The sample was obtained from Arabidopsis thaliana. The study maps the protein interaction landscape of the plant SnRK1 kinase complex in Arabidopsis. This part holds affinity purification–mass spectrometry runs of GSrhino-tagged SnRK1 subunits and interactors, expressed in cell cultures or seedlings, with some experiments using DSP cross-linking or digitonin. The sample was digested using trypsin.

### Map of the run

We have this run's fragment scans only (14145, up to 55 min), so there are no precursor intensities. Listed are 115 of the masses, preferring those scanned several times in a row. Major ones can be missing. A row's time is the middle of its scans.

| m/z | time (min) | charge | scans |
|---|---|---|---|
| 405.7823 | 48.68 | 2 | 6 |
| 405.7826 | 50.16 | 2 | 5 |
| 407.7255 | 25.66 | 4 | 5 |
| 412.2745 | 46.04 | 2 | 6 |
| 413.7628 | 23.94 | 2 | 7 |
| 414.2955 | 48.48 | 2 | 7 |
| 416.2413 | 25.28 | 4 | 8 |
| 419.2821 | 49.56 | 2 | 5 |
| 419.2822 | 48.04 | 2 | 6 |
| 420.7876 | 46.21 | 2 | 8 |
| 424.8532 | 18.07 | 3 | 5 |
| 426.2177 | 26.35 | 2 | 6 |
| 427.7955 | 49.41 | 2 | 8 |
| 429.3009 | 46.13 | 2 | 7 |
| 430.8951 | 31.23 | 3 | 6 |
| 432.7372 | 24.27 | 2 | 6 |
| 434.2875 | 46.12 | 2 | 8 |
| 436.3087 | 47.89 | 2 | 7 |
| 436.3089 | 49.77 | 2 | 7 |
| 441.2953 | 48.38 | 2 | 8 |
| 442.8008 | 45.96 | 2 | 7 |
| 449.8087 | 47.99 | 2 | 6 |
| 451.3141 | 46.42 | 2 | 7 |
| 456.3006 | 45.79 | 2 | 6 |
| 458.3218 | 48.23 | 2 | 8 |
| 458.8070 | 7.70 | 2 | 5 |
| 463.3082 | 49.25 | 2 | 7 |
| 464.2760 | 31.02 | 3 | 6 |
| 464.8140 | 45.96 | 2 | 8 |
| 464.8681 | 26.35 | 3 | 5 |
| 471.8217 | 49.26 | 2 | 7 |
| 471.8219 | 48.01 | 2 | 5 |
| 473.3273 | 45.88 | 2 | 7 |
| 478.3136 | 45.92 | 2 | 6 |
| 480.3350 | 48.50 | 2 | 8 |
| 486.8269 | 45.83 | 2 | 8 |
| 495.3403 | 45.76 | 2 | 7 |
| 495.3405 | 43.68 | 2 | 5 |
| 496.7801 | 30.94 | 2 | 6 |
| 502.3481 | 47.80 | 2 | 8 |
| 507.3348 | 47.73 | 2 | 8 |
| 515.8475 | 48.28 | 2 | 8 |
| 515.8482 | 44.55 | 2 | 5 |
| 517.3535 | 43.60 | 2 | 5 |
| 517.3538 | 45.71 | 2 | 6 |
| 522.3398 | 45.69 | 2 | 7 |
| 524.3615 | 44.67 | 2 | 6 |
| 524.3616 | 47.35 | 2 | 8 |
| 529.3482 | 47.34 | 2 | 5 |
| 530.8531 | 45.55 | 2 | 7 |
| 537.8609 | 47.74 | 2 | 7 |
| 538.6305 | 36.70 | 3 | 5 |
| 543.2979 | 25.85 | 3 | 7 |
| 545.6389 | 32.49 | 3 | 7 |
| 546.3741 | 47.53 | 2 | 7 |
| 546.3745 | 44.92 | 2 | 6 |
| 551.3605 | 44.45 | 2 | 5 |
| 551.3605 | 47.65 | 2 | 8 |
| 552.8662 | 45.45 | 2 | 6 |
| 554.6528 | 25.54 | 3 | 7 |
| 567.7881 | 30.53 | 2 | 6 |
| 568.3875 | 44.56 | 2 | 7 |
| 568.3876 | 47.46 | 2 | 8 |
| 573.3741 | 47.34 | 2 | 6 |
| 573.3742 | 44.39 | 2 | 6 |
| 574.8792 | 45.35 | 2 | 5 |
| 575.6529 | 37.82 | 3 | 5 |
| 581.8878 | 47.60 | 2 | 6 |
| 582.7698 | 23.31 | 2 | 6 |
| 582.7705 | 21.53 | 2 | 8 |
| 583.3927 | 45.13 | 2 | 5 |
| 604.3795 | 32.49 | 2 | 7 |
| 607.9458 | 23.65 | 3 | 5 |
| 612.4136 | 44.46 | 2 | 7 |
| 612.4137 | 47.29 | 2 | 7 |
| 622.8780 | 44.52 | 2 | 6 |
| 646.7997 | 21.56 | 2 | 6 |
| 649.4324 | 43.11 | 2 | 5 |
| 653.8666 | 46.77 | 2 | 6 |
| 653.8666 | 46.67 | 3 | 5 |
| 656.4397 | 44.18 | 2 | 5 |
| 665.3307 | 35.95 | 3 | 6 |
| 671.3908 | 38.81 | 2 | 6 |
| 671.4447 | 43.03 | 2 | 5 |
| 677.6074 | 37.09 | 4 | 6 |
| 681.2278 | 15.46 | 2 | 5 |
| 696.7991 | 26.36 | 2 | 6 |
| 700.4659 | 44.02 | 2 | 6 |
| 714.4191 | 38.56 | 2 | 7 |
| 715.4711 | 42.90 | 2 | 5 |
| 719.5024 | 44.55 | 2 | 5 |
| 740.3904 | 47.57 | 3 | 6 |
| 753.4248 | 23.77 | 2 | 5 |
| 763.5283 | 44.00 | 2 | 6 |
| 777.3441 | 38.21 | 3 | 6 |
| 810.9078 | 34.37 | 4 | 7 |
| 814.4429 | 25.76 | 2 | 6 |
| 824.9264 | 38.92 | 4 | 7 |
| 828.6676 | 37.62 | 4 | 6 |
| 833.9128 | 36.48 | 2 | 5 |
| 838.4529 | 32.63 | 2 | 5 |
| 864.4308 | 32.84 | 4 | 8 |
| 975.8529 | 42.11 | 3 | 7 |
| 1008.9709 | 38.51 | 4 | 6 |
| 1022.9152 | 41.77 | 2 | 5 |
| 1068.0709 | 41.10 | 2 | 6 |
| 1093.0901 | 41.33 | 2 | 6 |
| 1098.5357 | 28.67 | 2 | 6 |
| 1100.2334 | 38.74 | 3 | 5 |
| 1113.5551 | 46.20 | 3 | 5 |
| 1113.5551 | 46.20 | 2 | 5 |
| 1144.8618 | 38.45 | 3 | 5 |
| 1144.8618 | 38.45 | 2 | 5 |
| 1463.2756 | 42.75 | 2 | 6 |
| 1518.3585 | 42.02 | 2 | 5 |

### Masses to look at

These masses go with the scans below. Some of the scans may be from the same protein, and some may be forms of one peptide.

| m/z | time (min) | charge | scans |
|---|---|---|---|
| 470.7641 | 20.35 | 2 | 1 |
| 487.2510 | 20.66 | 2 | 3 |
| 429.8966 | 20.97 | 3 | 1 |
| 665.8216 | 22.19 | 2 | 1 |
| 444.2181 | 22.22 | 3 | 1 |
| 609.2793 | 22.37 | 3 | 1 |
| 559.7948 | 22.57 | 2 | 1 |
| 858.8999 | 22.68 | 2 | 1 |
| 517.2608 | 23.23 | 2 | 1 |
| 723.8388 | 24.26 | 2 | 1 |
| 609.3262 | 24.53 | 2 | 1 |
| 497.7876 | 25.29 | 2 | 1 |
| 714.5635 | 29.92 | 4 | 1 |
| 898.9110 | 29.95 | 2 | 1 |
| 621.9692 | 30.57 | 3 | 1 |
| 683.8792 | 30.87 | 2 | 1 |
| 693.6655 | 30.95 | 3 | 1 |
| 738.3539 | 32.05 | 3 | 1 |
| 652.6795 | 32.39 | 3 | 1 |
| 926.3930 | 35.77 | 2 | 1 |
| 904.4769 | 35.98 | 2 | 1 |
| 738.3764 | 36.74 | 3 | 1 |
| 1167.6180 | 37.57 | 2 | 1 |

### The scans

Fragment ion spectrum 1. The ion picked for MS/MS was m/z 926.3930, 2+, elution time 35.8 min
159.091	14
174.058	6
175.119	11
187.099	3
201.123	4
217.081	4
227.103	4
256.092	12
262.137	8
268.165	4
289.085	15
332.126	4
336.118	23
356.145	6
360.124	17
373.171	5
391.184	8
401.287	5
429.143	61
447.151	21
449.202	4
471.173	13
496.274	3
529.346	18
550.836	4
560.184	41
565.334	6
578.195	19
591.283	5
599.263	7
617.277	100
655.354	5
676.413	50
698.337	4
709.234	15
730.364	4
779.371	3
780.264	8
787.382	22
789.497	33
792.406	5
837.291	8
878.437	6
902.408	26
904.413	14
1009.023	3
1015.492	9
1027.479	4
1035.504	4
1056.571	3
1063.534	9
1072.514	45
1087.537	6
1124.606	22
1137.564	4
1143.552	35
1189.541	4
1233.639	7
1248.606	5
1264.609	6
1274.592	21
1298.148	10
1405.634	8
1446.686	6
Fragment ions: 262.137 -> y2 +DK, 391.184 -> y3 +E, 617.277 -> y5 +PE, 730.364 -> y6 +L, 787.382 -> y7 +G, 902.408 -> y8 +D, 1015.492 -> y9 +L, 1072.514 -> y10 +G, 1143.552 -> y11 +A, 1274.592 -> y12 +M, 1405.634 -> y13 +M, 174.058 -> b1 +[Acetyl]-M, 289.085 -> b2 +D, 360.124 -> b3 +A, 447.151 -> b4 +S, 578.195 -> b5 +M, 709.234 -> b6 +M, 780.264 -> b7 +A, 837.291 -> b8 +G, 373.171 -> y3-H2O, 599.263 -> y5-H2O, 429.143 -> b4-H2O, 560.184 -> b5-H2O, 332.126 -> a3, 227.103 -> internal PE, 268.165 -> internal GLP, 356.145 -> internal PEE, 471.173 -> internal PEED
First choice: [Acetyl]-MDASMMAGLDGLPEEDK, 0.99
Source protein: Mitochondrial import inner membrane translocase subunit TIM9 (TIM9, Q9XGX9)

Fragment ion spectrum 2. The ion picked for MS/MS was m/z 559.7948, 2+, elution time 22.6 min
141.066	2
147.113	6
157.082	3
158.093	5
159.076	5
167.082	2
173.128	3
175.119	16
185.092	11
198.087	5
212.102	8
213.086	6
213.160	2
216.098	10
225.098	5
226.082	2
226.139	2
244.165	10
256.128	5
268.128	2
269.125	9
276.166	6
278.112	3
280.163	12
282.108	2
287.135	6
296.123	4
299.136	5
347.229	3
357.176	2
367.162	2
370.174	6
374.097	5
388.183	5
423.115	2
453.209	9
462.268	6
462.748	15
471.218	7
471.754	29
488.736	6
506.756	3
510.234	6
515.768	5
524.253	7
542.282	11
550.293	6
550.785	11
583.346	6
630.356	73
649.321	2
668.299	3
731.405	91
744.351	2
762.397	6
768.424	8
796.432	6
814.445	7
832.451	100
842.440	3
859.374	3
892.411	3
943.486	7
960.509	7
Fragment ions: 175.119 -> y1 +R, 276.166 -> y2 +T, 462.268 -> y4 +SV, 280.163 -> y5++ +P, 630.356 -> y6 +A, 731.405 -> y7 +T, 832.451 -> y8 +T, 960.509 -> y9 +Q, 159.076 -> b2 +AS, 287.135 -> b3 +Q, 388.183 -> b4 +T, 744.351 -> b8, 158.093 -> y1-NH3, 814.445 -> y8-H2O, 943.486 -> y9-NH3, 471.754 -> y9-H2O++, 141.066 -> b2-H2O, 269.125 -> b3-H2O, 370.174 -> b4-H2O, 471.218 -> b5-H2O, 550.785 -> precursor-H2O++, 167.082 -> internal PS-H2O, 185.092 -> internal PS, 198.087 -> internal SQ-H2O, 216.098 -> internal SQ, 256.128 -> internal APS, 357.176 -> internal TAPS
First choice: ASQTTAPSVTR, 0.99
Source protein: Ubiquitin domain-containing protein DSK2b (DSK2B, Q9SII8)

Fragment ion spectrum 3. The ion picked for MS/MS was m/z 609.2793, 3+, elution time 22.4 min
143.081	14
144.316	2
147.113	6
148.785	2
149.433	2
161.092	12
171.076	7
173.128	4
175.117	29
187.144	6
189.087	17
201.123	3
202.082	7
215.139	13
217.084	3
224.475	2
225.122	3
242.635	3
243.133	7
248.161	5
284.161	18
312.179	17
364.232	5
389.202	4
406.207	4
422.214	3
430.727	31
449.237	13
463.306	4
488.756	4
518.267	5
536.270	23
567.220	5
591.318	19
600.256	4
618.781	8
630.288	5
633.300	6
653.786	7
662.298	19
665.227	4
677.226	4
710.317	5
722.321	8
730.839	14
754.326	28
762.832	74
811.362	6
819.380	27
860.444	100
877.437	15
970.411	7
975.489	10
Fragment ions: 175.117 -> y1 +R, 312.179 -> y2 +H, 449.237 -> y3 +H, 225.122 -> y3++, 536.270 -> y4 +S, 860.444 -> y7 +PNL, 430.727 -> y7++, 975.489 -> y8 +D, 618.781 -> y10++ +NM[Oxidation], 662.298 -> y11++ +S, 762.832 -> y13++ +SN, 819.380 -> y14++ +L, 189.087 -> b2 +ST, 389.202 -> b4 +LS, 518.267 -> y4-H2O, 422.214 -> y7-NH3++, 653.786 -> y11-NH3++, 710.317 -> y12-H2O++, 730.839 -> y13-CH4SO++, 754.326 -> y13-NH3++, 171.076 -> b2-H2O, 284.161 -> b3-H2O, 161.092 -> a2, 173.128 -> internal LS-CO, 187.144 -> internal TL-CO, 201.123 -> internal LS, 202.082 -> internal SN, 215.139 -> internal TL
First choice: STLSNSNM[Oxidation]DPNLSHHR, 0.99
Source protein: UTP:RNA uridylyltransferase 1 (URT1, O64642)

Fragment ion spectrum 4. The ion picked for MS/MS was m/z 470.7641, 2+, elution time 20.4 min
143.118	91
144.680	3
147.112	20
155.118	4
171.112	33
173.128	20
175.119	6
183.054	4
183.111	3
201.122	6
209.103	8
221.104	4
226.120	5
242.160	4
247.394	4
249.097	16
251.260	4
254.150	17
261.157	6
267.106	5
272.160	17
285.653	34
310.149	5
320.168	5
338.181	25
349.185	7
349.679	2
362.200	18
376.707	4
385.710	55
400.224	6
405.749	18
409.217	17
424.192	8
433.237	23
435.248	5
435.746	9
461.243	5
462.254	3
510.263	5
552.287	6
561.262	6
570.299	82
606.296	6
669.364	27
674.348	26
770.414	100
Fragment ions: 147.112 -> y1 +K, 261.157 -> y2 +N, 362.200 -> y3 +T, 433.237 -> y4 +A, 570.299 -> y5 +H, 285.653 -> y5++, 669.364 -> y6 +V, 770.414 -> y7 +T, 385.710 -> y7++, 435.248 -> y8++ +V, 171.112 -> b2 +AV, 272.160 -> b3 +T, 552.287 -> y5-H2O, 376.707 -> y7-H2O++, 254.150 -> b3-H2O, 143.118 -> a2, 462.254 -> precursor-NH3++, 173.128 -> internal VT-CO, 183.111 -> internal VT-H2O, 201.122 -> internal VT, 209.103 -> internal HA, 310.149 -> internal HAT, 320.168 -> internal TVH-H2O, 338.181 -> internal TVH, 409.217 -> internal TVHA, 424.192 -> internal HATN
First choice: AVTVHATNK, 0.99
Source protein: Pre-mRNA-processing factor 19 homolog 1 (PRP19A, Q94BR4)

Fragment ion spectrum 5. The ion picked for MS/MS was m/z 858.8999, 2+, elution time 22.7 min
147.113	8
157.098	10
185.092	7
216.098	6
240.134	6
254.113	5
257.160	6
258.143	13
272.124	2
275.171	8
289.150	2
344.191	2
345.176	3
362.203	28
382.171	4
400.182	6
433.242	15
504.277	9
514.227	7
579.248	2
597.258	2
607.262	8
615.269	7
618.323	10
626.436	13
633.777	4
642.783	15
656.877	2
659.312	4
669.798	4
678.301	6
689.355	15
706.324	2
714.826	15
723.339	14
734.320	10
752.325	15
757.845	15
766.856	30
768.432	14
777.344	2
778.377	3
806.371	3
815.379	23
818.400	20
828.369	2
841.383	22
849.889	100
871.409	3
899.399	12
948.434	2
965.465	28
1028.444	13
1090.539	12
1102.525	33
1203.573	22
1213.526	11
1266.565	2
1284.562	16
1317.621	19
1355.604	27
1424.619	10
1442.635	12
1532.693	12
Fragment ions: 147.113 -> y1 +K, 275.171 -> y2 +Q, 362.203 -> y3 +S, 433.242 -> y4 +A, 504.277 -> y5 +A, 618.323 -> y6 +N, 689.355 -> y7 +A, 818.400 -> y8 +E, 965.465 -> y9 +F, 1102.525 -> y10 +H, 1203.573 -> y11 +T, 1317.621 -> y12 +N, 659.312 -> y12++, 723.339 -> y13++ +Q, 1532.693 -> y14 +S, 766.856 -> y14++, 815.379 -> y15++ +P, 185.092 -> b2 +SP, 272.124 -> b3 +S, 400.182 -> b4 +Q, 514.227 -> b5 +N, 615.269 -> b6 +T, 752.325 -> b7 +H, 899.399 -> b8 +F, 1028.444 -> b9 +E, 1213.526 -> b11 +AN, 607.262 -> b11++, 1284.562 -> b12 +A, 642.783 -> b12++, 1355.604 -> b13 +A, 678.301 -> b13++, 1442.635 -> b14 +S, 257.160 -> y2-H2O, 258.143 -> y2-NH3, 344.191 -> y3-H2O, 345.176 -> y3-NH3, 948.434 -> y9-NH3, 714.826 -> y13-NH3++, 757.845 -> y14-H2O++, 806.371 -> y15-H2O++, 254.113 -> b3-H2O, 382.171 -> b4-H2O, 597.258 -> b6-H2O, 734.320 -> b7-H2O, 633.777 -> b12-H2O++, 1424.619 -> b14-H2O, 157.098 -> a2, 871.409 -> a8, 849.889 -> precursor-H2O++, 216.098 -> internal SQ
First choice: SPSQNTHFEANAASQK, 0.99
Source protein: DEAD-box ATP-dependent RNA helicase 40 (RH40, Q9SQV1)

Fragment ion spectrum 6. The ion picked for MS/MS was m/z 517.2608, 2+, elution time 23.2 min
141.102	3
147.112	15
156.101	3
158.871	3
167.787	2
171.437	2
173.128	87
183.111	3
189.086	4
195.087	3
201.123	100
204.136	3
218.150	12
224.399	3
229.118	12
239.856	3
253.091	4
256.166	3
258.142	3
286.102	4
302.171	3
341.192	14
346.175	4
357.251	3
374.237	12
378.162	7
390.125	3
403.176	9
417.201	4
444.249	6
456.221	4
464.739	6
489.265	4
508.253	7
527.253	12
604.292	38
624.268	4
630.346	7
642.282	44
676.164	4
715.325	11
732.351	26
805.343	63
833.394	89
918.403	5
Fragment ions: 147.112 -> y1 +K, 218.150 -> y2 +A, 374.237 -> y4 +GV, 489.265 -> y5 +D, 604.292 -> y6 +D, 732.351 -> y7 +Q, 833.394 -> y8 +T, 417.201 -> y8++, 201.123 -> b2 +SL, 302.171 -> b3 +T, 715.325 -> y7-NH3, 464.739 -> y9-H2O++, 183.111 -> b2-H2O, 173.128 -> a2, 508.253 -> precursor-H2O++
First choice: SLTQDDGVAK, 0.99
Source protein: Complement C3 (C3, Q2UVX4, Bos taurus), a common contaminant

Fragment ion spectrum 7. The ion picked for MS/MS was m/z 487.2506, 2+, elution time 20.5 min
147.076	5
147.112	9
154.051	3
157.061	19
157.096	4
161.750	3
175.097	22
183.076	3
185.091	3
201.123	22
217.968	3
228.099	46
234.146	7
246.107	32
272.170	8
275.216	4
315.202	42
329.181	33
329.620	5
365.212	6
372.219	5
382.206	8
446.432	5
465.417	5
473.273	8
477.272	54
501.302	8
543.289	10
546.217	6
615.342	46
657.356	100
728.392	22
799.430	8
Fragment ions: 147.112 -> y1 +K, 315.202 -> y3 +PA, 473.273 -> y5 +SA, 657.356 -> y7 +PS, 329.181 -> y7++, 728.392 -> y8 +A, 799.430 -> y9 +A, 246.107 -> b3 +SSA, 201.123 -> y2-NH3, 157.061 -> b2-H2O, 228.099 -> b3-H2O, 147.076 -> a2, 157.096 -> internal PS-CO, 185.091 -> internal PS
First choice: SSAAPSSAPAK, 0.99
Source protein: ATP synthase subunit beta-1, mitochondrial (At5g08670, P83483) (or a close relative)

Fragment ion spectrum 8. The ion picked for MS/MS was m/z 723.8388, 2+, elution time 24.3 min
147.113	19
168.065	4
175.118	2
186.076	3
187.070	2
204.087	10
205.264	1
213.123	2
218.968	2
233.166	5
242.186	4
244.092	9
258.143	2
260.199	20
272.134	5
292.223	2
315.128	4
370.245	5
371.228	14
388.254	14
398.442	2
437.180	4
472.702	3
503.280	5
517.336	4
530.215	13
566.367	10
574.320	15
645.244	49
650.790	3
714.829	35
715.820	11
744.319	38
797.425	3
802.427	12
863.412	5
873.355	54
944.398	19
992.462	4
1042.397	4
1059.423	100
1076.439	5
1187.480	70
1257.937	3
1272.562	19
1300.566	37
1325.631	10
Fragment ions: none
First choice: unidentified

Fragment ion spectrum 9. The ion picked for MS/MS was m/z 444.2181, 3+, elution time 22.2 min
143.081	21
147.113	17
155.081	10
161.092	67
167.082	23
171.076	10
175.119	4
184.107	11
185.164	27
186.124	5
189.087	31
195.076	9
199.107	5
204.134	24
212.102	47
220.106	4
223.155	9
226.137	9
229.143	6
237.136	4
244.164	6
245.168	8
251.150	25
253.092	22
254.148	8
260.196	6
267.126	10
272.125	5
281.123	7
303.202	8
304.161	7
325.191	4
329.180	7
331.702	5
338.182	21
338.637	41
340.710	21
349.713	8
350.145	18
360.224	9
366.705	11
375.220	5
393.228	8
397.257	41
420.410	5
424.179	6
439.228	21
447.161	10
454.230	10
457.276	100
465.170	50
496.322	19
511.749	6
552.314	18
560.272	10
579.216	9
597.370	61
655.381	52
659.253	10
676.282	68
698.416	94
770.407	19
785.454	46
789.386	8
Fragment ions: 147.113 -> y1 +K, 204.134 -> y2 +G, 303.202 -> y3 +V, 360.224 -> y4 +G, 457.276 -> y5 +P, 229.143 -> y5++, 655.381 -> y7 +PT, 770.407 -> y8 +D, 454.230 -> y9++ +H, 511.749 -> y10++ +D, 560.272 -> y11++ +P, 212.102 -> b2 +PN, 424.179 -> b4 +PD, 281.123 -> b5++ +H, 338.637 -> b6++ +D, 186.124 -> y2-H2O, 195.076 -> b2-NH3, 184.107 -> a2, 254.148 -> internal PGV, 350.145 -> internal PDH, 465.170 -> internal PDHD
First choice: PNPDHDPTPGVGK, 0.99
Source protein: Splicing factor U2af large subunit B (U2AF65B, Q8L716)

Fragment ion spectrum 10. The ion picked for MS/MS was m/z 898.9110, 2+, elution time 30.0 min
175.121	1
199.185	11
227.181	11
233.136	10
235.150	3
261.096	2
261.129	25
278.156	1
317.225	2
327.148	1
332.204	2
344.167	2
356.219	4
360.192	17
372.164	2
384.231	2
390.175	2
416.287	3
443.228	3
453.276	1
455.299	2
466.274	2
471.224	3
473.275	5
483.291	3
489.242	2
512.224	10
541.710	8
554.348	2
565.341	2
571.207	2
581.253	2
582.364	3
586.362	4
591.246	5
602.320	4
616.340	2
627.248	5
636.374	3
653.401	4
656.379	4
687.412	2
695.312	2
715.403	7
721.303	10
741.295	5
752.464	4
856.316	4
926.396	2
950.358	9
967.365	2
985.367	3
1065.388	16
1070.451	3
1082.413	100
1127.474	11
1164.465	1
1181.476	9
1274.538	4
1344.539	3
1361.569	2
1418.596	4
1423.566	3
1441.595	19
Fragment ions: 512.224 -> y5, 627.248 -> y6 +N[Deamidated], 741.295 -> y7 +N, 856.316 -> y8 +D, 985.367 -> y9 +E, 1082.413 -> y10 +P, 541.710 -> y10++, 1181.476 -> y11 +V, 591.246 -> y11++, 1344.539 -> y12 +Y, 1441.595 -> y13 +P, 721.303 -> y13++, 356.219 -> b3 +LLE, 453.276 -> b4 +P, 616.340 -> b5 +Y, 715.403 -> b6 +V, 967.365 -> y9-H2O, 1065.388 -> y10-NH3, 1164.465 -> y11-NH3, 1423.566 -> y13-H2O, 687.412 -> a6, 360.192 -> internal PYV
First choice: LLEPYVPEDNN[Deamidated]GQGHN, 0.98
Source protein: a variant or close relative of UTP:RNA uridylyltransferase 1 (URT1, O64642)

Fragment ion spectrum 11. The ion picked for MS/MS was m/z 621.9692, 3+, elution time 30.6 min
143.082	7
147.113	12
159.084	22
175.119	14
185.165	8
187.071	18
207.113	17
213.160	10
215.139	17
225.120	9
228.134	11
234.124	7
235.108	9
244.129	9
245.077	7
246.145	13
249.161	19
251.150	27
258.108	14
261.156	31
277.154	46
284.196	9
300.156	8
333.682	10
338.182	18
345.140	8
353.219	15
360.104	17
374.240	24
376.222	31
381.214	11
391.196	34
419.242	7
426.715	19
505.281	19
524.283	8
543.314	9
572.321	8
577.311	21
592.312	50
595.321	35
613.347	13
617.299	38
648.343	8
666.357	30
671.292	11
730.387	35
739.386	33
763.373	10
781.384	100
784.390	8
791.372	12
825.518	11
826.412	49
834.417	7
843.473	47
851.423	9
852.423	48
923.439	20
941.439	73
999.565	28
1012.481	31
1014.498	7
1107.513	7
Fragment ions: 147.113 -> y1 +K, 261.156 -> y2 +N, 374.240 -> y3 +L, 505.281 -> y4 +M, 592.312 -> y5 +S, 739.386 -> y6 +F, 826.412 -> y7 +S, 941.439 -> y8 +D, 1012.481 -> y9 +A, 251.150 -> b2 +LH, 338.182 -> b3 +S, 524.283 -> b5 +VS, 595.321 -> b6 +A, 666.357 -> b7 +A, 333.682 -> b7++, 781.384 -> b8 +D, 391.196 -> b8++, 852.423 -> b9 +A, 426.715 -> b9++, 244.129 -> y2-NH3, 923.439 -> y8-H2O, 419.242 -> b4-H2O, 577.311 -> b6-H2O, 648.343 -> b7-H2O, 763.373 -> b8-H2O, 834.417 -> b9-H2O, 1107.513 -> b12-H2O, 143.082 -> internal AA, 187.071 -> internal AD, 207.113 -> internal SF-CO, 228.134 -> internal LN, 235.108 -> internal SF, 258.108 -> internal AAD, 345.140 -> internal SAAD
First choice: LHSVSAADAADSFSMLNK, 0.99
Source protein: UTP:RNA uridylyltransferase 1 (URT1, O64642)

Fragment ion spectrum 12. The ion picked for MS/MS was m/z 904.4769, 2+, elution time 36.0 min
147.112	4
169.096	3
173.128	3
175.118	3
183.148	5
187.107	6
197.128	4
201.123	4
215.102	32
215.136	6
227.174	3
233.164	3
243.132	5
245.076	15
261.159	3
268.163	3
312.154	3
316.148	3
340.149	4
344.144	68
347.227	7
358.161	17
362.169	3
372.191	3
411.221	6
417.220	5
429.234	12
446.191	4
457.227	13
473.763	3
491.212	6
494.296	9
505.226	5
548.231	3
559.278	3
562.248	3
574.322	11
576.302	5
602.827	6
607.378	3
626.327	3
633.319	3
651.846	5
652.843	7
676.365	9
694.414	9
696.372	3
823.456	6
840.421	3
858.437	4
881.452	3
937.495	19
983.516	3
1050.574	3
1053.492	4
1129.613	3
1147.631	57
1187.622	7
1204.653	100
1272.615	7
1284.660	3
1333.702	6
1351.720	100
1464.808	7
Fragment ions: 147.112 -> y1 +K, 347.227 -> y3 +SI, 494.296 -> y4 +F, 607.378 -> y5 +L, 694.414 -> y6 +S, 823.456 -> y7 +E, 937.495 -> y8 +N, 1050.574 -> y9 +I, 1147.631 -> y10 +P, 574.322 -> y10++, 1204.653 -> y11 +G, 602.827 -> y11++, 1351.720 -> y12 +F, 676.365 -> y12++, 1464.808 -> y13 +I, 215.102 -> b2 +VD, 344.144 -> b3 +E, 457.227 -> b4 +I, 1129.613 -> y10-H2O, 1187.622 -> y11-NH3, 1333.702 -> y12-H2O, 187.107 -> a2, 316.148 -> a3, 429.234 -> a4, 173.128 -> internal SL-CO, 201.123 -> internal SL, 233.164 -> internal IF-CO, 243.132 -> internal EI, 245.076 -> internal DE, 261.159 -> internal IF, 268.163 -> internal GPI, 340.149 -> internal DEI-H2O, 358.161 -> internal DEI, 505.226 -> internal DEIF
First choice: VDEIFGPINESLFSIK, 0.99
Source protein: Putative H/ACA ribonucleoprotein complex subunit 1-like protein 1 (At3g03920, Q8VZT0) (or a close relative)

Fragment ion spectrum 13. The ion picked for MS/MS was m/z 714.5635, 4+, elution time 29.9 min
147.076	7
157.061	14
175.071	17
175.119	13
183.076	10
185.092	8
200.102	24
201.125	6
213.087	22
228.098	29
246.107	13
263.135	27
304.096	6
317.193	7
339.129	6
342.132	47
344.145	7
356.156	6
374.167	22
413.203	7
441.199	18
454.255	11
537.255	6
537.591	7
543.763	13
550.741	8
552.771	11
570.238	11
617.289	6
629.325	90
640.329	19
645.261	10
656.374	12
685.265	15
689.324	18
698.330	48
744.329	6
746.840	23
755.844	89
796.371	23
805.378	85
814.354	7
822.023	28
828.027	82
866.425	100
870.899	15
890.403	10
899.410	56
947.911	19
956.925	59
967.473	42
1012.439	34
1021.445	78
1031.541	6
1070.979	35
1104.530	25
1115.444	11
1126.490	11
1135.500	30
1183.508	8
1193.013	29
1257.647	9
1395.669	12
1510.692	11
Fragment ions: 175.119 -> y1 +R, 317.193 -> y3 +AA, 454.255 -> y4 +H, 640.329 -> y5 +W, 866.425 -> y7 +PE, 967.473 -> y8 +T, 1104.530 -> y9 +H, 552.771 -> y9++, 698.330 -> y12++ +GSF, 1510.692 -> y13 +D, 755.844 -> y13++, 805.378 -> y14++ +V, 537.255 -> y14+++, 870.899 -> y15++ +M, 899.410 -> y16++ +G, 956.925 -> y17++ +D, 1021.445 -> y18++ +E, 1070.979 -> y19++ +V, 1135.500 -> y20++ +E, 1193.013 -> y21++ +D, 828.027 -> y22+++ +P, 175.071 -> b2 +SS, 246.107 -> b3 +A, 374.167 -> b4 +Q, 814.354 -> b8, 1115.444 -> b11 +EDG, 543.763 -> y9-H2O++, 689.324 -> y12-H2O++, 746.840 -> y13-H2O++, 796.371 -> y14-H2O++, 890.403 -> y16-H2O++, 947.911 -> y17-H2O++, 1012.439 -> y18-H2O++, 1126.490 -> y20-H2O++, 157.061 -> b2-H2O, 228.098 -> b3-H2O, 356.156 -> b4-H2O, 147.076 -> a2, 185.092 -> internal PD-CO, 200.102 -> internal AQ, 213.087 -> internal PD, 304.096 -> internal DGM, 342.132 -> internal PDE, 344.145 -> internal DEV, 441.199 -> internal PDEV, 570.238 -> internal PDEVE, 685.265 -> internal PDEVED, 537.591 -> y14+++ iso1
First choice: SSAQPDEVEDGMVDGSFHTPEWHAAR, 0.99
Source protein: Uncharacterized protein (AN1_LOCUS16360, A0A654FJB8)

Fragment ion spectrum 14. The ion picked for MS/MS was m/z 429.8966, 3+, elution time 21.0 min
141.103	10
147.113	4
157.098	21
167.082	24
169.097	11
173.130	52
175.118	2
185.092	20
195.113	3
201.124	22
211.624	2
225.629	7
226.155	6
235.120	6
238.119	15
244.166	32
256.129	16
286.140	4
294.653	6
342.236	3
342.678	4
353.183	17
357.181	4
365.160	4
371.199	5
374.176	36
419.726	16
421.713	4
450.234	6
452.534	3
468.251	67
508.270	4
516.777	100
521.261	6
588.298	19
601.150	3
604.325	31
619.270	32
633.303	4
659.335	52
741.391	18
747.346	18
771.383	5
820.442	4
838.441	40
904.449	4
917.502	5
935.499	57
Fragment ions: 147.113 -> y1 +K, 244.166 -> y2 +P, 604.325 -> y6, 741.391 -> y7 +H, 371.199 -> y7++, 838.441 -> y8 +P, 419.726 -> y8++, 935.499 -> y9 +P, 468.251 -> y9++, 516.777 -> y10++ +P, 185.092 -> b2 +PS, 256.129 -> b3 +A, 353.183 -> b4 +P, 450.234 -> b5 +P, 342.678 -> b7++ +PH, 771.383 -> b8 +S, 421.713 -> b9++ +A, 226.155 -> y2-H2O, 508.270 -> y10-NH3++, 167.082 -> b2-H2O, 238.119 -> b3-H2O, 157.098 -> a2, 141.103 -> internal AP-CO, 169.097 -> internal AP, 195.113 -> internal PP, 235.120 -> internal PH
First choice: PSAPPPHSATTPK, 0.90
Source protein: DEAD-box ATP-dependent RNA helicase 40 (RH40, Q9SQV1)

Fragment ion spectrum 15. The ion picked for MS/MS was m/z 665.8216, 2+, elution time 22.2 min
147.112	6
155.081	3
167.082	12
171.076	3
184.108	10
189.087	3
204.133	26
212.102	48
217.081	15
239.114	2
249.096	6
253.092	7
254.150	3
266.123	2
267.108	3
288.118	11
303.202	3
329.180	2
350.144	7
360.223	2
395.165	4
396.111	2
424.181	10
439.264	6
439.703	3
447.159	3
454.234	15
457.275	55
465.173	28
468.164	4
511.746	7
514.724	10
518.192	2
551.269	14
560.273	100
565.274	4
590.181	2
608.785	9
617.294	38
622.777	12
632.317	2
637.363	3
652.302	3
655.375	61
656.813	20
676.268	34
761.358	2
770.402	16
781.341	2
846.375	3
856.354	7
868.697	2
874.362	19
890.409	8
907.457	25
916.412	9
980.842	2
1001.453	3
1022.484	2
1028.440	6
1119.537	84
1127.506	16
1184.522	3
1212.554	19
Same neutral mass as scan 9, at another charge and at about the same time. Recurring here: that scan's y3, y4, y5, y7, y8, y9++, y10++ and y11++.
Fragment ions: 147.112 -> y1 +K, 204.133 -> y2 +G, 303.202 -> y3 +V, 360.223 -> y4 +G, 457.275 -> y5 +P, 655.375 -> y7 +PT, 770.402 -> y8 +D, 907.457 -> y9 +H, 454.234 -> y9++, 1022.484 -> y10 +D, 511.746 -> y10++, 1119.537 -> y11 +P, 560.273 -> y11++, 617.294 -> y12++ +N, 212.102 -> b2 +PN, 424.181 -> b4 +PD, 676.268 -> b6 +HD, 874.362 -> b8 +PT, 1028.440 -> b10 +PG, 514.724 -> b10++, 1127.506 -> b11 +V, 1184.522 -> b12 +G, 637.363 -> y7-H2O, 551.269 -> y11-H2O++, 608.785 -> y12-NH3++, 856.354 -> b8-H2O, 184.108 -> a2, 846.375 -> a8, 656.813 -> precursor-H2O++, 155.081 -> internal PG, 253.092 -> internal DH, 254.150 -> internal PGV, 350.144 -> internal PDH, 465.173 -> internal PDHD
First choice: PNPDHDPTPGVGK, 0.99
Source protein: Splicing factor U2af large subunit B (U2AF65B, Q8L716)

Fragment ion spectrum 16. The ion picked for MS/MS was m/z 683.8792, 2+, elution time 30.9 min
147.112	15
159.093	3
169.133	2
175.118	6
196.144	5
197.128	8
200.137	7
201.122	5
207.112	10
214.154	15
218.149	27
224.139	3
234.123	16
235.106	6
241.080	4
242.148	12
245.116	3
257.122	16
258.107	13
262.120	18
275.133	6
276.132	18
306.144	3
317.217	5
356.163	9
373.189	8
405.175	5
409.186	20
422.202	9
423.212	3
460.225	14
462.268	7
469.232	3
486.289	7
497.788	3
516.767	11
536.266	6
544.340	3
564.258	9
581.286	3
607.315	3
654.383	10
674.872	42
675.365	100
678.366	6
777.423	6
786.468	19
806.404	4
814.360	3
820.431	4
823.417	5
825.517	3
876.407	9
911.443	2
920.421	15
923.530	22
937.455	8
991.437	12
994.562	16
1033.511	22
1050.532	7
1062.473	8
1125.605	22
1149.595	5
Fragment ions: 147.112 -> y1 +K, 218.149 -> y2 +A, 317.217 -> y3 +V, 544.340 -> y5 +NL, 786.468 -> y7 +LE, 923.530 -> y8 +H, 462.268 -> y8++, 994.562 -> y9 +A, 497.788 -> y9++, 1125.605 -> y10 +M, 242.148 -> b2 +QL, 373.189 -> b3 +M, 581.286 -> b5 +AH, 823.417 -> b7 +LE, 937.455 -> b8 +N, 469.232 -> b8++, 1050.532 -> b9 +L, 1149.595 -> b10 +V, 200.137 -> y2-H2O, 201.122 -> y2-NH3, 224.139 -> b2-H2O, 356.163 -> b3-NH3, 564.258 -> b5-NH3, 920.421 -> b8-NH3, 460.225 -> b8-H2O++, 1033.511 -> b9-NH3, 516.767 -> b9-H2O++, 214.154 -> a2, 674.872 -> precursor-H2O++, 675.365 -> precursor-NH3++
First choice: QLMAHLENLVAK, 0.99
Source protein: UTP:RNA uridylyltransferase 1 (URT1, O64642)

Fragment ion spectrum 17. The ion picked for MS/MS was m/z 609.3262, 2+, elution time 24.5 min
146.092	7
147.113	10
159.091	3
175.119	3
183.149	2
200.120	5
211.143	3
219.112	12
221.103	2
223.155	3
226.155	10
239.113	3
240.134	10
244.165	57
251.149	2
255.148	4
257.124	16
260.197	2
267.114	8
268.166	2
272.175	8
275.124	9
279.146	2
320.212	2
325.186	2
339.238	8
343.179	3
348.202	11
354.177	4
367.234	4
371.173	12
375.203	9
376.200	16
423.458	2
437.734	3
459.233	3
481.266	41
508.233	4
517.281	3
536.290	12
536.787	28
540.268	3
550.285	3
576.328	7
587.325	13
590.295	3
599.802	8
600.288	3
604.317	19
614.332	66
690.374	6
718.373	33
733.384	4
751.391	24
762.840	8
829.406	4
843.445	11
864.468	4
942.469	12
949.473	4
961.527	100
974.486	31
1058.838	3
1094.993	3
Fragment ions: 147.113 -> y1 +K, 244.165 -> y2 +P, 375.203 -> y3 +M, 517.281 -> y5 +AA, 614.332 -> y6 +P, 751.391 -> y7 +H, 376.200 -> y7++, 864.468 -> y8 +L, 961.527 -> y9 +P, 481.266 -> y9++, 257.124 -> b3 +GAQ, 354.177 -> b4 +P, 604.317 -> b6 +LH, 843.445 -> b9 +PAA, 974.486 -> b10 +M, 226.155 -> y2-H2O, 536.787 -> y10-NH3++, 239.113 -> b3-H2O, 576.328 -> a6, 183.149 -> internal PL-CO, 211.143 -> internal PL, 223.155 -> internal LH-CO, 240.134 -> internal PAA, 251.149 -> internal LH, 348.202 -> internal PLH, 371.173 -> internal PAAM, 587.325 -> internal PLHPAA
First choice: GAQPLHPAAMPK, 0.99
Source protein: DEAD-box ATP-dependent RNA helicase 40 (RH40, Q9SQV1)

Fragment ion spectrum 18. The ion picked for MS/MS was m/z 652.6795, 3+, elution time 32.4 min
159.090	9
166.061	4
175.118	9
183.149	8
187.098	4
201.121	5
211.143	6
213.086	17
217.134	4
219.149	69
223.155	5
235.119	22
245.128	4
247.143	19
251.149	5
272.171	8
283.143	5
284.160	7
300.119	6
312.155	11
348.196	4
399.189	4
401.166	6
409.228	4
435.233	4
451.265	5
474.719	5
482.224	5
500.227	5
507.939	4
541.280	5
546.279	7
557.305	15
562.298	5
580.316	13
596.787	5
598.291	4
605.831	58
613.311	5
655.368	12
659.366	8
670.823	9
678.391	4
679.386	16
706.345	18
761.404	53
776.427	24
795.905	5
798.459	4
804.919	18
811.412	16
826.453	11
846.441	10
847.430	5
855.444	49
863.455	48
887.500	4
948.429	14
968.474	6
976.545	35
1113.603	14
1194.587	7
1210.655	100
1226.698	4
Fragment ions: 175.118 -> y1 +R, 451.265 -> y3 +IY, 776.427 -> y6 +PVE, 863.455 -> y7 +S, 976.545 -> y8 +L, 1113.603 -> y9 +H, 557.305 -> y9++, 1210.655 -> y10 +P, 605.831 -> y10++, 655.368 -> y11++ +V, 761.404 -> y13++ +PD, 804.919 -> y14++ +S, 855.444 -> y15++ +T, 247.143 -> b2 +FV, 562.298 -> y4-H2O, 846.441 -> y7-NH3, 219.149 -> a2, 201.121 -> internal VT, 213.086 -> internal PD, 223.155 -> internal HL-CO, 235.119 -> internal PH, 251.149 -> internal HL, 284.160 -> internal SPV, 300.119 -> internal SPD, 312.155 -> internal PDV, 399.189 -> internal SPDV, 401.166 -> internal TSPD, 435.233 -> internal PHLS
First choice: FVTSPDVPHLSPVEIYR, 0.99
Source protein: DEAD-box ATP-dependent RNA helicase 40 (RH40, Q9SQV1)

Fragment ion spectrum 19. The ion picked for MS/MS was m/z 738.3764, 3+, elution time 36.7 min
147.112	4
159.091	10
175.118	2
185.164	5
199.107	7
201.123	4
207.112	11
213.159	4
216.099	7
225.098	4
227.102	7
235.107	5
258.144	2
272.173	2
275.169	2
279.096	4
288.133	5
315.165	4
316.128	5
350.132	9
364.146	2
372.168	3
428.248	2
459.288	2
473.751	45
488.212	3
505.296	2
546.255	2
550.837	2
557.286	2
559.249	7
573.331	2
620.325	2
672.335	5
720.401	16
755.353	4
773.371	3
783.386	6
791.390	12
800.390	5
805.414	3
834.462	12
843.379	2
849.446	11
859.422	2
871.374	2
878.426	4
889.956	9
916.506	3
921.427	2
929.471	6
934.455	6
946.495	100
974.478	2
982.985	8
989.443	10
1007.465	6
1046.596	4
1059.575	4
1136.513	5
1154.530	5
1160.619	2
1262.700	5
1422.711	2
Fragment ions: 147.112 -> y1 +K, 275.169 -> y2 +Q, 459.288 -> y4 +AL, 573.331 -> y5 +N, 720.401 -> y6 +F, 849.446 -> y7 +E, 946.495 -> y8 +P, 473.751 -> y8++, 1059.575 -> y9 +L, 1422.711 -> y12 +SEF, 235.107 -> b2 +AY, 350.132 -> b3 +D, 791.390 -> b7, 878.426 -> b8 +S, 1007.465 -> b9 +E, 1154.530 -> b10 +F, 258.144 -> y2-NH3, 929.471 -> y8-NH3, 546.255 -> b5-H2O, 773.371 -> b7-H2O, 989.443 -> b9-H2O, 1136.513 -> b10-H2O, 207.112 -> a2, 199.107 -> internal PE-CO, 201.123 -> internal LS, 216.099 -> internal TN, 227.102 -> internal PE, 279.096 -> internal YD, 315.165 -> internal NLS, 364.146 -> internal SEF, 488.212 -> internal PEFN, 559.249 -> internal PEFNA, 672.335 -> internal PEFNAL
First choice: AYDLTNLSEFLPEFNALQK, 0.99
Source protein: hypothetical protein (At2g01640, A0A178VZL7)

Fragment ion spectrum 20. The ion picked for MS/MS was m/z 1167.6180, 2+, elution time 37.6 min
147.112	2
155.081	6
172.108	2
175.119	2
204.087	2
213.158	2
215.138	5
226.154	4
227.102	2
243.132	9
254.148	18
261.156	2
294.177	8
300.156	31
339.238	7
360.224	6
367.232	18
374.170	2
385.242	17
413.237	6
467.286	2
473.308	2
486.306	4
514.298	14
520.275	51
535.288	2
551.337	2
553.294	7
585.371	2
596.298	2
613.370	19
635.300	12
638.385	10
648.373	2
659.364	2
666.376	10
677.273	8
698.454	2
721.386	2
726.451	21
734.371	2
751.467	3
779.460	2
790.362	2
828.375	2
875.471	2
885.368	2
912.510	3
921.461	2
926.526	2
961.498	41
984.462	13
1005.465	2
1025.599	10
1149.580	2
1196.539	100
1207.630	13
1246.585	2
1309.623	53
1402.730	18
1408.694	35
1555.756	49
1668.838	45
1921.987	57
Fragment ions: 147.112 -> y1 +K, 294.177 -> y2 +F, 520.275 -> y4 +PE, 635.300 -> y5 +D, 734.371 -> y6 +V, 984.462 -> y8 +SY, 1196.539 -> y10 +PD, 1309.623 -> y11 +L, 1408.694 -> y12 +V, 1555.756 -> y13 +F, 1668.838 -> y14 +L, 1921.987 -> y17 +PGV, 961.498 -> y17++, 243.132 -> b2 +LE, 300.156 -> b3 +G, 413.237 -> b4 +L, 666.376 -> b7 +PGV, 779.460 -> b8 +L, 926.526 -> b9 +F, 1025.599 -> b10 +V, 648.373 -> b7-H2O, 215.138 -> a2, 385.242 -> a4, 638.385 -> a7, 751.467 -> a8, 155.081 -> internal PG, 213.158 -> internal VL, 227.102 -> internal PE, 254.148 -> internal PGV, 261.156 -> internal LF, 360.224 -> internal VLF, 367.232 -> internal LPGV, 374.170 -> internal PEF, 473.308 -> internal LFVL, 514.298 -> internal PGVLF, 613.370 -> internal PGVLFV, 677.273 -> internal PDSYVD
First choice: LEGLPGVLFVLPDSYVDPEFK, 0.99
Source protein: Multiple organellar RNA editing factor 6, mitochondrial (MORF6, O82169)

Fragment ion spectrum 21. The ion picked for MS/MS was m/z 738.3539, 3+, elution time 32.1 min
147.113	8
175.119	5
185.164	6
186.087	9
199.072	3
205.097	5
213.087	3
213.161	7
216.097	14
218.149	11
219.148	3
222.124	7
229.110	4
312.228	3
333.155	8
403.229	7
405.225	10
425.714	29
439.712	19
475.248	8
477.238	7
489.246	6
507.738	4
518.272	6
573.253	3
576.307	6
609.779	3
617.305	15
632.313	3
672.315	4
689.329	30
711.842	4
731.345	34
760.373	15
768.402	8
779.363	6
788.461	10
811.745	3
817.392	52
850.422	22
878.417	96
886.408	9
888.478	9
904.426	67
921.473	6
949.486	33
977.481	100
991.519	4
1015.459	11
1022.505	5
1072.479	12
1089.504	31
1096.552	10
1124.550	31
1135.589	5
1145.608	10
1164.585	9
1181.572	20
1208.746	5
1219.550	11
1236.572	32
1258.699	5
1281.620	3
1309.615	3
Fragment ions: 147.113 -> y1 +K, 218.149 -> y2 +A, 518.272 -> y4 +NW, 632.313 -> y5 +N, 689.329 -> y6 +G, 760.373 -> y7 +A, 817.392 -> y8 +G, 904.426 -> y9 +S, 1089.504 -> y11 +GQ, 1236.572 -> y12 +F, 405.225 -> b3 +TFR, 617.305 -> b5 +PD, 731.345 -> b6 +N, 878.417 -> b7 +F, 439.712 -> b7++, 977.481 -> b8 +V, 489.246 -> b8++, 1124.550 -> b9 +F, 1181.572 -> b10 +G, 672.315 -> y6-NH3, 886.408 -> y9-H2O, 1015.459 -> y10-NH3, 507.738 -> y10-H2O++, 1072.479 -> y11-NH3, 1219.550 -> y12-NH3, 609.779 -> y12-H2O++, 850.422 -> a7, 949.486 -> a8, 1096.552 -> a9, 186.087 -> internal GQ, 205.097 -> internal FG, 213.087 -> internal PD, 216.097 -> internal QS, 333.155 -> internal FGQ
First choice: TFRPDNFVFGQSGAGNNWAK, 0.99
Source protein: Tubulin beta-3 chain (TUBB3, Q9ASR0)

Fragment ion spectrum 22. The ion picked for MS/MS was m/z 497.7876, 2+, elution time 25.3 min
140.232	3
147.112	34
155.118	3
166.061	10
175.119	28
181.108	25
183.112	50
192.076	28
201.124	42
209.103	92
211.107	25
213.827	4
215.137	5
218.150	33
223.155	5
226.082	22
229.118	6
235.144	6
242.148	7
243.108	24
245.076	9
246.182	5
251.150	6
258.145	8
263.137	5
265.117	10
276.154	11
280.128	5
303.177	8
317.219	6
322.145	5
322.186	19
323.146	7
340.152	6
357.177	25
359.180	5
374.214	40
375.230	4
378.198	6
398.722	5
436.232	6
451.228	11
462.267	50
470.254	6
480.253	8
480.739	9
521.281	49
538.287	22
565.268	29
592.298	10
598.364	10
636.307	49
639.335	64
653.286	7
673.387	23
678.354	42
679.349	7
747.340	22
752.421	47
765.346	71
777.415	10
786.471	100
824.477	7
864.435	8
Compared with scan 16, the neutral mass is about 372.18 Da lighter. Recurring here: scan 16's y1, y2, y3, y7 and y8++. Shifted by that mass: scan 16's b5 to 209.103 (b2 here), b7 to 451.228 (b4 here), b8 to 565.268 (b5 here), b9 to 678.354 (b6 here), b10 to 777.415 (b7 here).
Fragment ions: 147.112 -> y1 +K, 218.150 -> y2 +A, 317.219 -> y3 +V, 673.387 -> y6 +ENL, 786.471 -> y7 +L, 462.267 -> y8++ +H, 209.103 -> b2 +AH, 322.186 -> b3 +L, 451.228 -> b4 +E, 565.268 -> b5 +N, 678.354 -> b6 +L, 777.415 -> b7 +V, 201.124 -> y2-NH3, 181.108 -> a2, 357.177 -> internal LEN
First choice: AHLENLVAK, 0.99
Source protein: UTP:RNA uridylyltransferase 1 (URT1, O64642)

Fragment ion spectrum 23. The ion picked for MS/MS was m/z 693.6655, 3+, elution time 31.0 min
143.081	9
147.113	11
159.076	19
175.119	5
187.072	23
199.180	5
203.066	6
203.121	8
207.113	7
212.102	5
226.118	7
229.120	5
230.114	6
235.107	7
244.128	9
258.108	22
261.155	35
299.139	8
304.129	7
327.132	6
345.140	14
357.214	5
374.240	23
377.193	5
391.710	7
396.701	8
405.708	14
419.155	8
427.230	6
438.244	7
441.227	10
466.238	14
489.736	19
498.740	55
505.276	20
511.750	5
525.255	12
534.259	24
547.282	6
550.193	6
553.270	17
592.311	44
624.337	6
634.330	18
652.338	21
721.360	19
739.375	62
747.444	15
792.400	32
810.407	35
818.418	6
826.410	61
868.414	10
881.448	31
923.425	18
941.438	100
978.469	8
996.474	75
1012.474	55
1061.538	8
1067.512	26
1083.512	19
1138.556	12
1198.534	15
Against scan 11, the neutral mass is about 215.09 Da heavier. Recurring here: that scan's y1, y2, y3, y4, y5, y7, y8 and y9. Shifted by that mass: scan 11's b2 to 466.238 (b5 here), b3 to 553.270 (b6 here), b5 to 739.375 (b8 here), b6 to 810.407 (b9 here), b7 to 881.448 (b10 here).
Fragment ions: 147.113 -> y1 +K, 261.155 -> y2 +N, 374.240 -> y3 +L, 505.276 -> y4 +M, 592.311 -> y5 +S, 826.410 -> y7 +SF, 941.438 -> y8 +D, 1012.474 -> y9 +A, 1083.512 -> y10 +A, 1198.534 -> y11 +D, 466.238 -> b5, 553.270 -> b6 +S, 652.338 -> b7 +V, 739.375 -> b8 +S, 810.407 -> b9 +A, 405.708 -> b9++, 881.448 -> b10 +A, 441.227 -> b10++, 996.474 -> b11 +D, 498.740 -> b11++, 1067.512 -> b12 +A, 534.259 -> b12++, 1138.556 -> b13 +A, 244.128 -> y2-NH3, 357.214 -> y3-NH3, 923.425 -> y8-H2O, 634.330 -> b7-H2O, 721.360 -> b8-H2O, 792.400 -> b9-H2O, 396.701 -> b9-H2O++, 978.469 -> b11-H2O, 489.736 -> b11-H2O++, 525.255 -> b12-H2O++, 438.244 -> a5, 143.081 -> internal AA, 159.076 -> internal AS, 187.072 -> internal AD, 203.066 -> internal DS, 207.113 -> internal SF-CO, 212.102 -> internal SAA-H2O, 230.114 -> internal SAA, 235.107 -> internal SF, 258.108 -> internal AAD, 345.140 -> internal SAAD
First choice: GASLHSVSAADAADSFSMLNK, 0.99
Source protein: UTP:RNA uridylyltransferase 1 (URT1, O64642)

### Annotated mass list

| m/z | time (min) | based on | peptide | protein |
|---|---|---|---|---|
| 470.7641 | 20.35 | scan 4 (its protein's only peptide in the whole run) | AVTVHATNK | PRP19A (rests on one peptide) |
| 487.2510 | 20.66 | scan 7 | SSAAPSSAPAK | At5g08670 (or a close relative) |
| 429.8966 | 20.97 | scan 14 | PSAPPPHSATTPK | RH40 |
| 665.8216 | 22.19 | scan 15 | PNPDHDPTPGVGK | U2AF65B |
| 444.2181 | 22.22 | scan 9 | PNPDHDPTPGVGK | U2AF65B |
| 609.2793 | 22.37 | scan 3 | STLSNSNM[Oxidation]DPNLSHHR | URT1 |
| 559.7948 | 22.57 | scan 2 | ASQTTAPSVTR | DSK2B |
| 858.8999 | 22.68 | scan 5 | SPSQNTHFEANAASQK | RH40 |
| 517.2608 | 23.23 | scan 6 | SLTQDDGVAK | C3 of Bos taurus, a contaminant |
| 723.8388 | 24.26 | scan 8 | not assigned | - |
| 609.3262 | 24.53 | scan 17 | GAQPLHPAAMPK | RH40 |
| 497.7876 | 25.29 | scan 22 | AHLENLVAK | URT1 |
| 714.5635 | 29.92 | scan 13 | SSAQPDEVEDGMVDGSFHTPEWHAAR | Uncharacterized protein (A0A654FJB8) |
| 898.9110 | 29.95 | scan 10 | LLEPYVPEDNN[Deamidated]GQGHN | a variant or close relative of URT1 |
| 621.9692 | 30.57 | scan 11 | LHSVSAADAADSFSMLNK | URT1 |
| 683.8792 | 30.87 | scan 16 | QLMAHLENLVAK | URT1 |
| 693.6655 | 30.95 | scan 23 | GASLHSVSAADAADSFSMLNK | URT1 |
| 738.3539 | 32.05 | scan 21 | TFRPDNFVFGQSGAGNNWAK | TUBB3 |
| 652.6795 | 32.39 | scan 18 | FVTSPDVPHLSPVEIYR | RH40 |
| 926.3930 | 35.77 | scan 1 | [Acetyl]-MDASMMAGLDGLPEEDK | TIM9 |
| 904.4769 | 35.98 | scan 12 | VDEIFGPINESLFSIK | At3g03920 (or a close relative) |
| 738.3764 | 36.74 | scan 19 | AYDLTNLSEFLPEFNALQK | hypothetical protein (A0A178VZL7) |
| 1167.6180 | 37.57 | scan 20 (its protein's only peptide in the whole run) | LEGLPGVLFVLPDSYVDPEFK | MORF6 (rests on one peptide) |

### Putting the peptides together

- Scans 3, 10, 11, 16, 22 and 23: 6 peptides of UTP:RNA uridylyltransferase 1 (URT1, O64642) or of its close relatives.
- Scans 5, 14, 17 and 18: 4 peptides of DEAD-box ATP-dependent RNA helicase 40 (RH40, Q9SQV1). These scans cover residues 52-64, 248-263, 350-361 and 402-418 of its 1088 residues.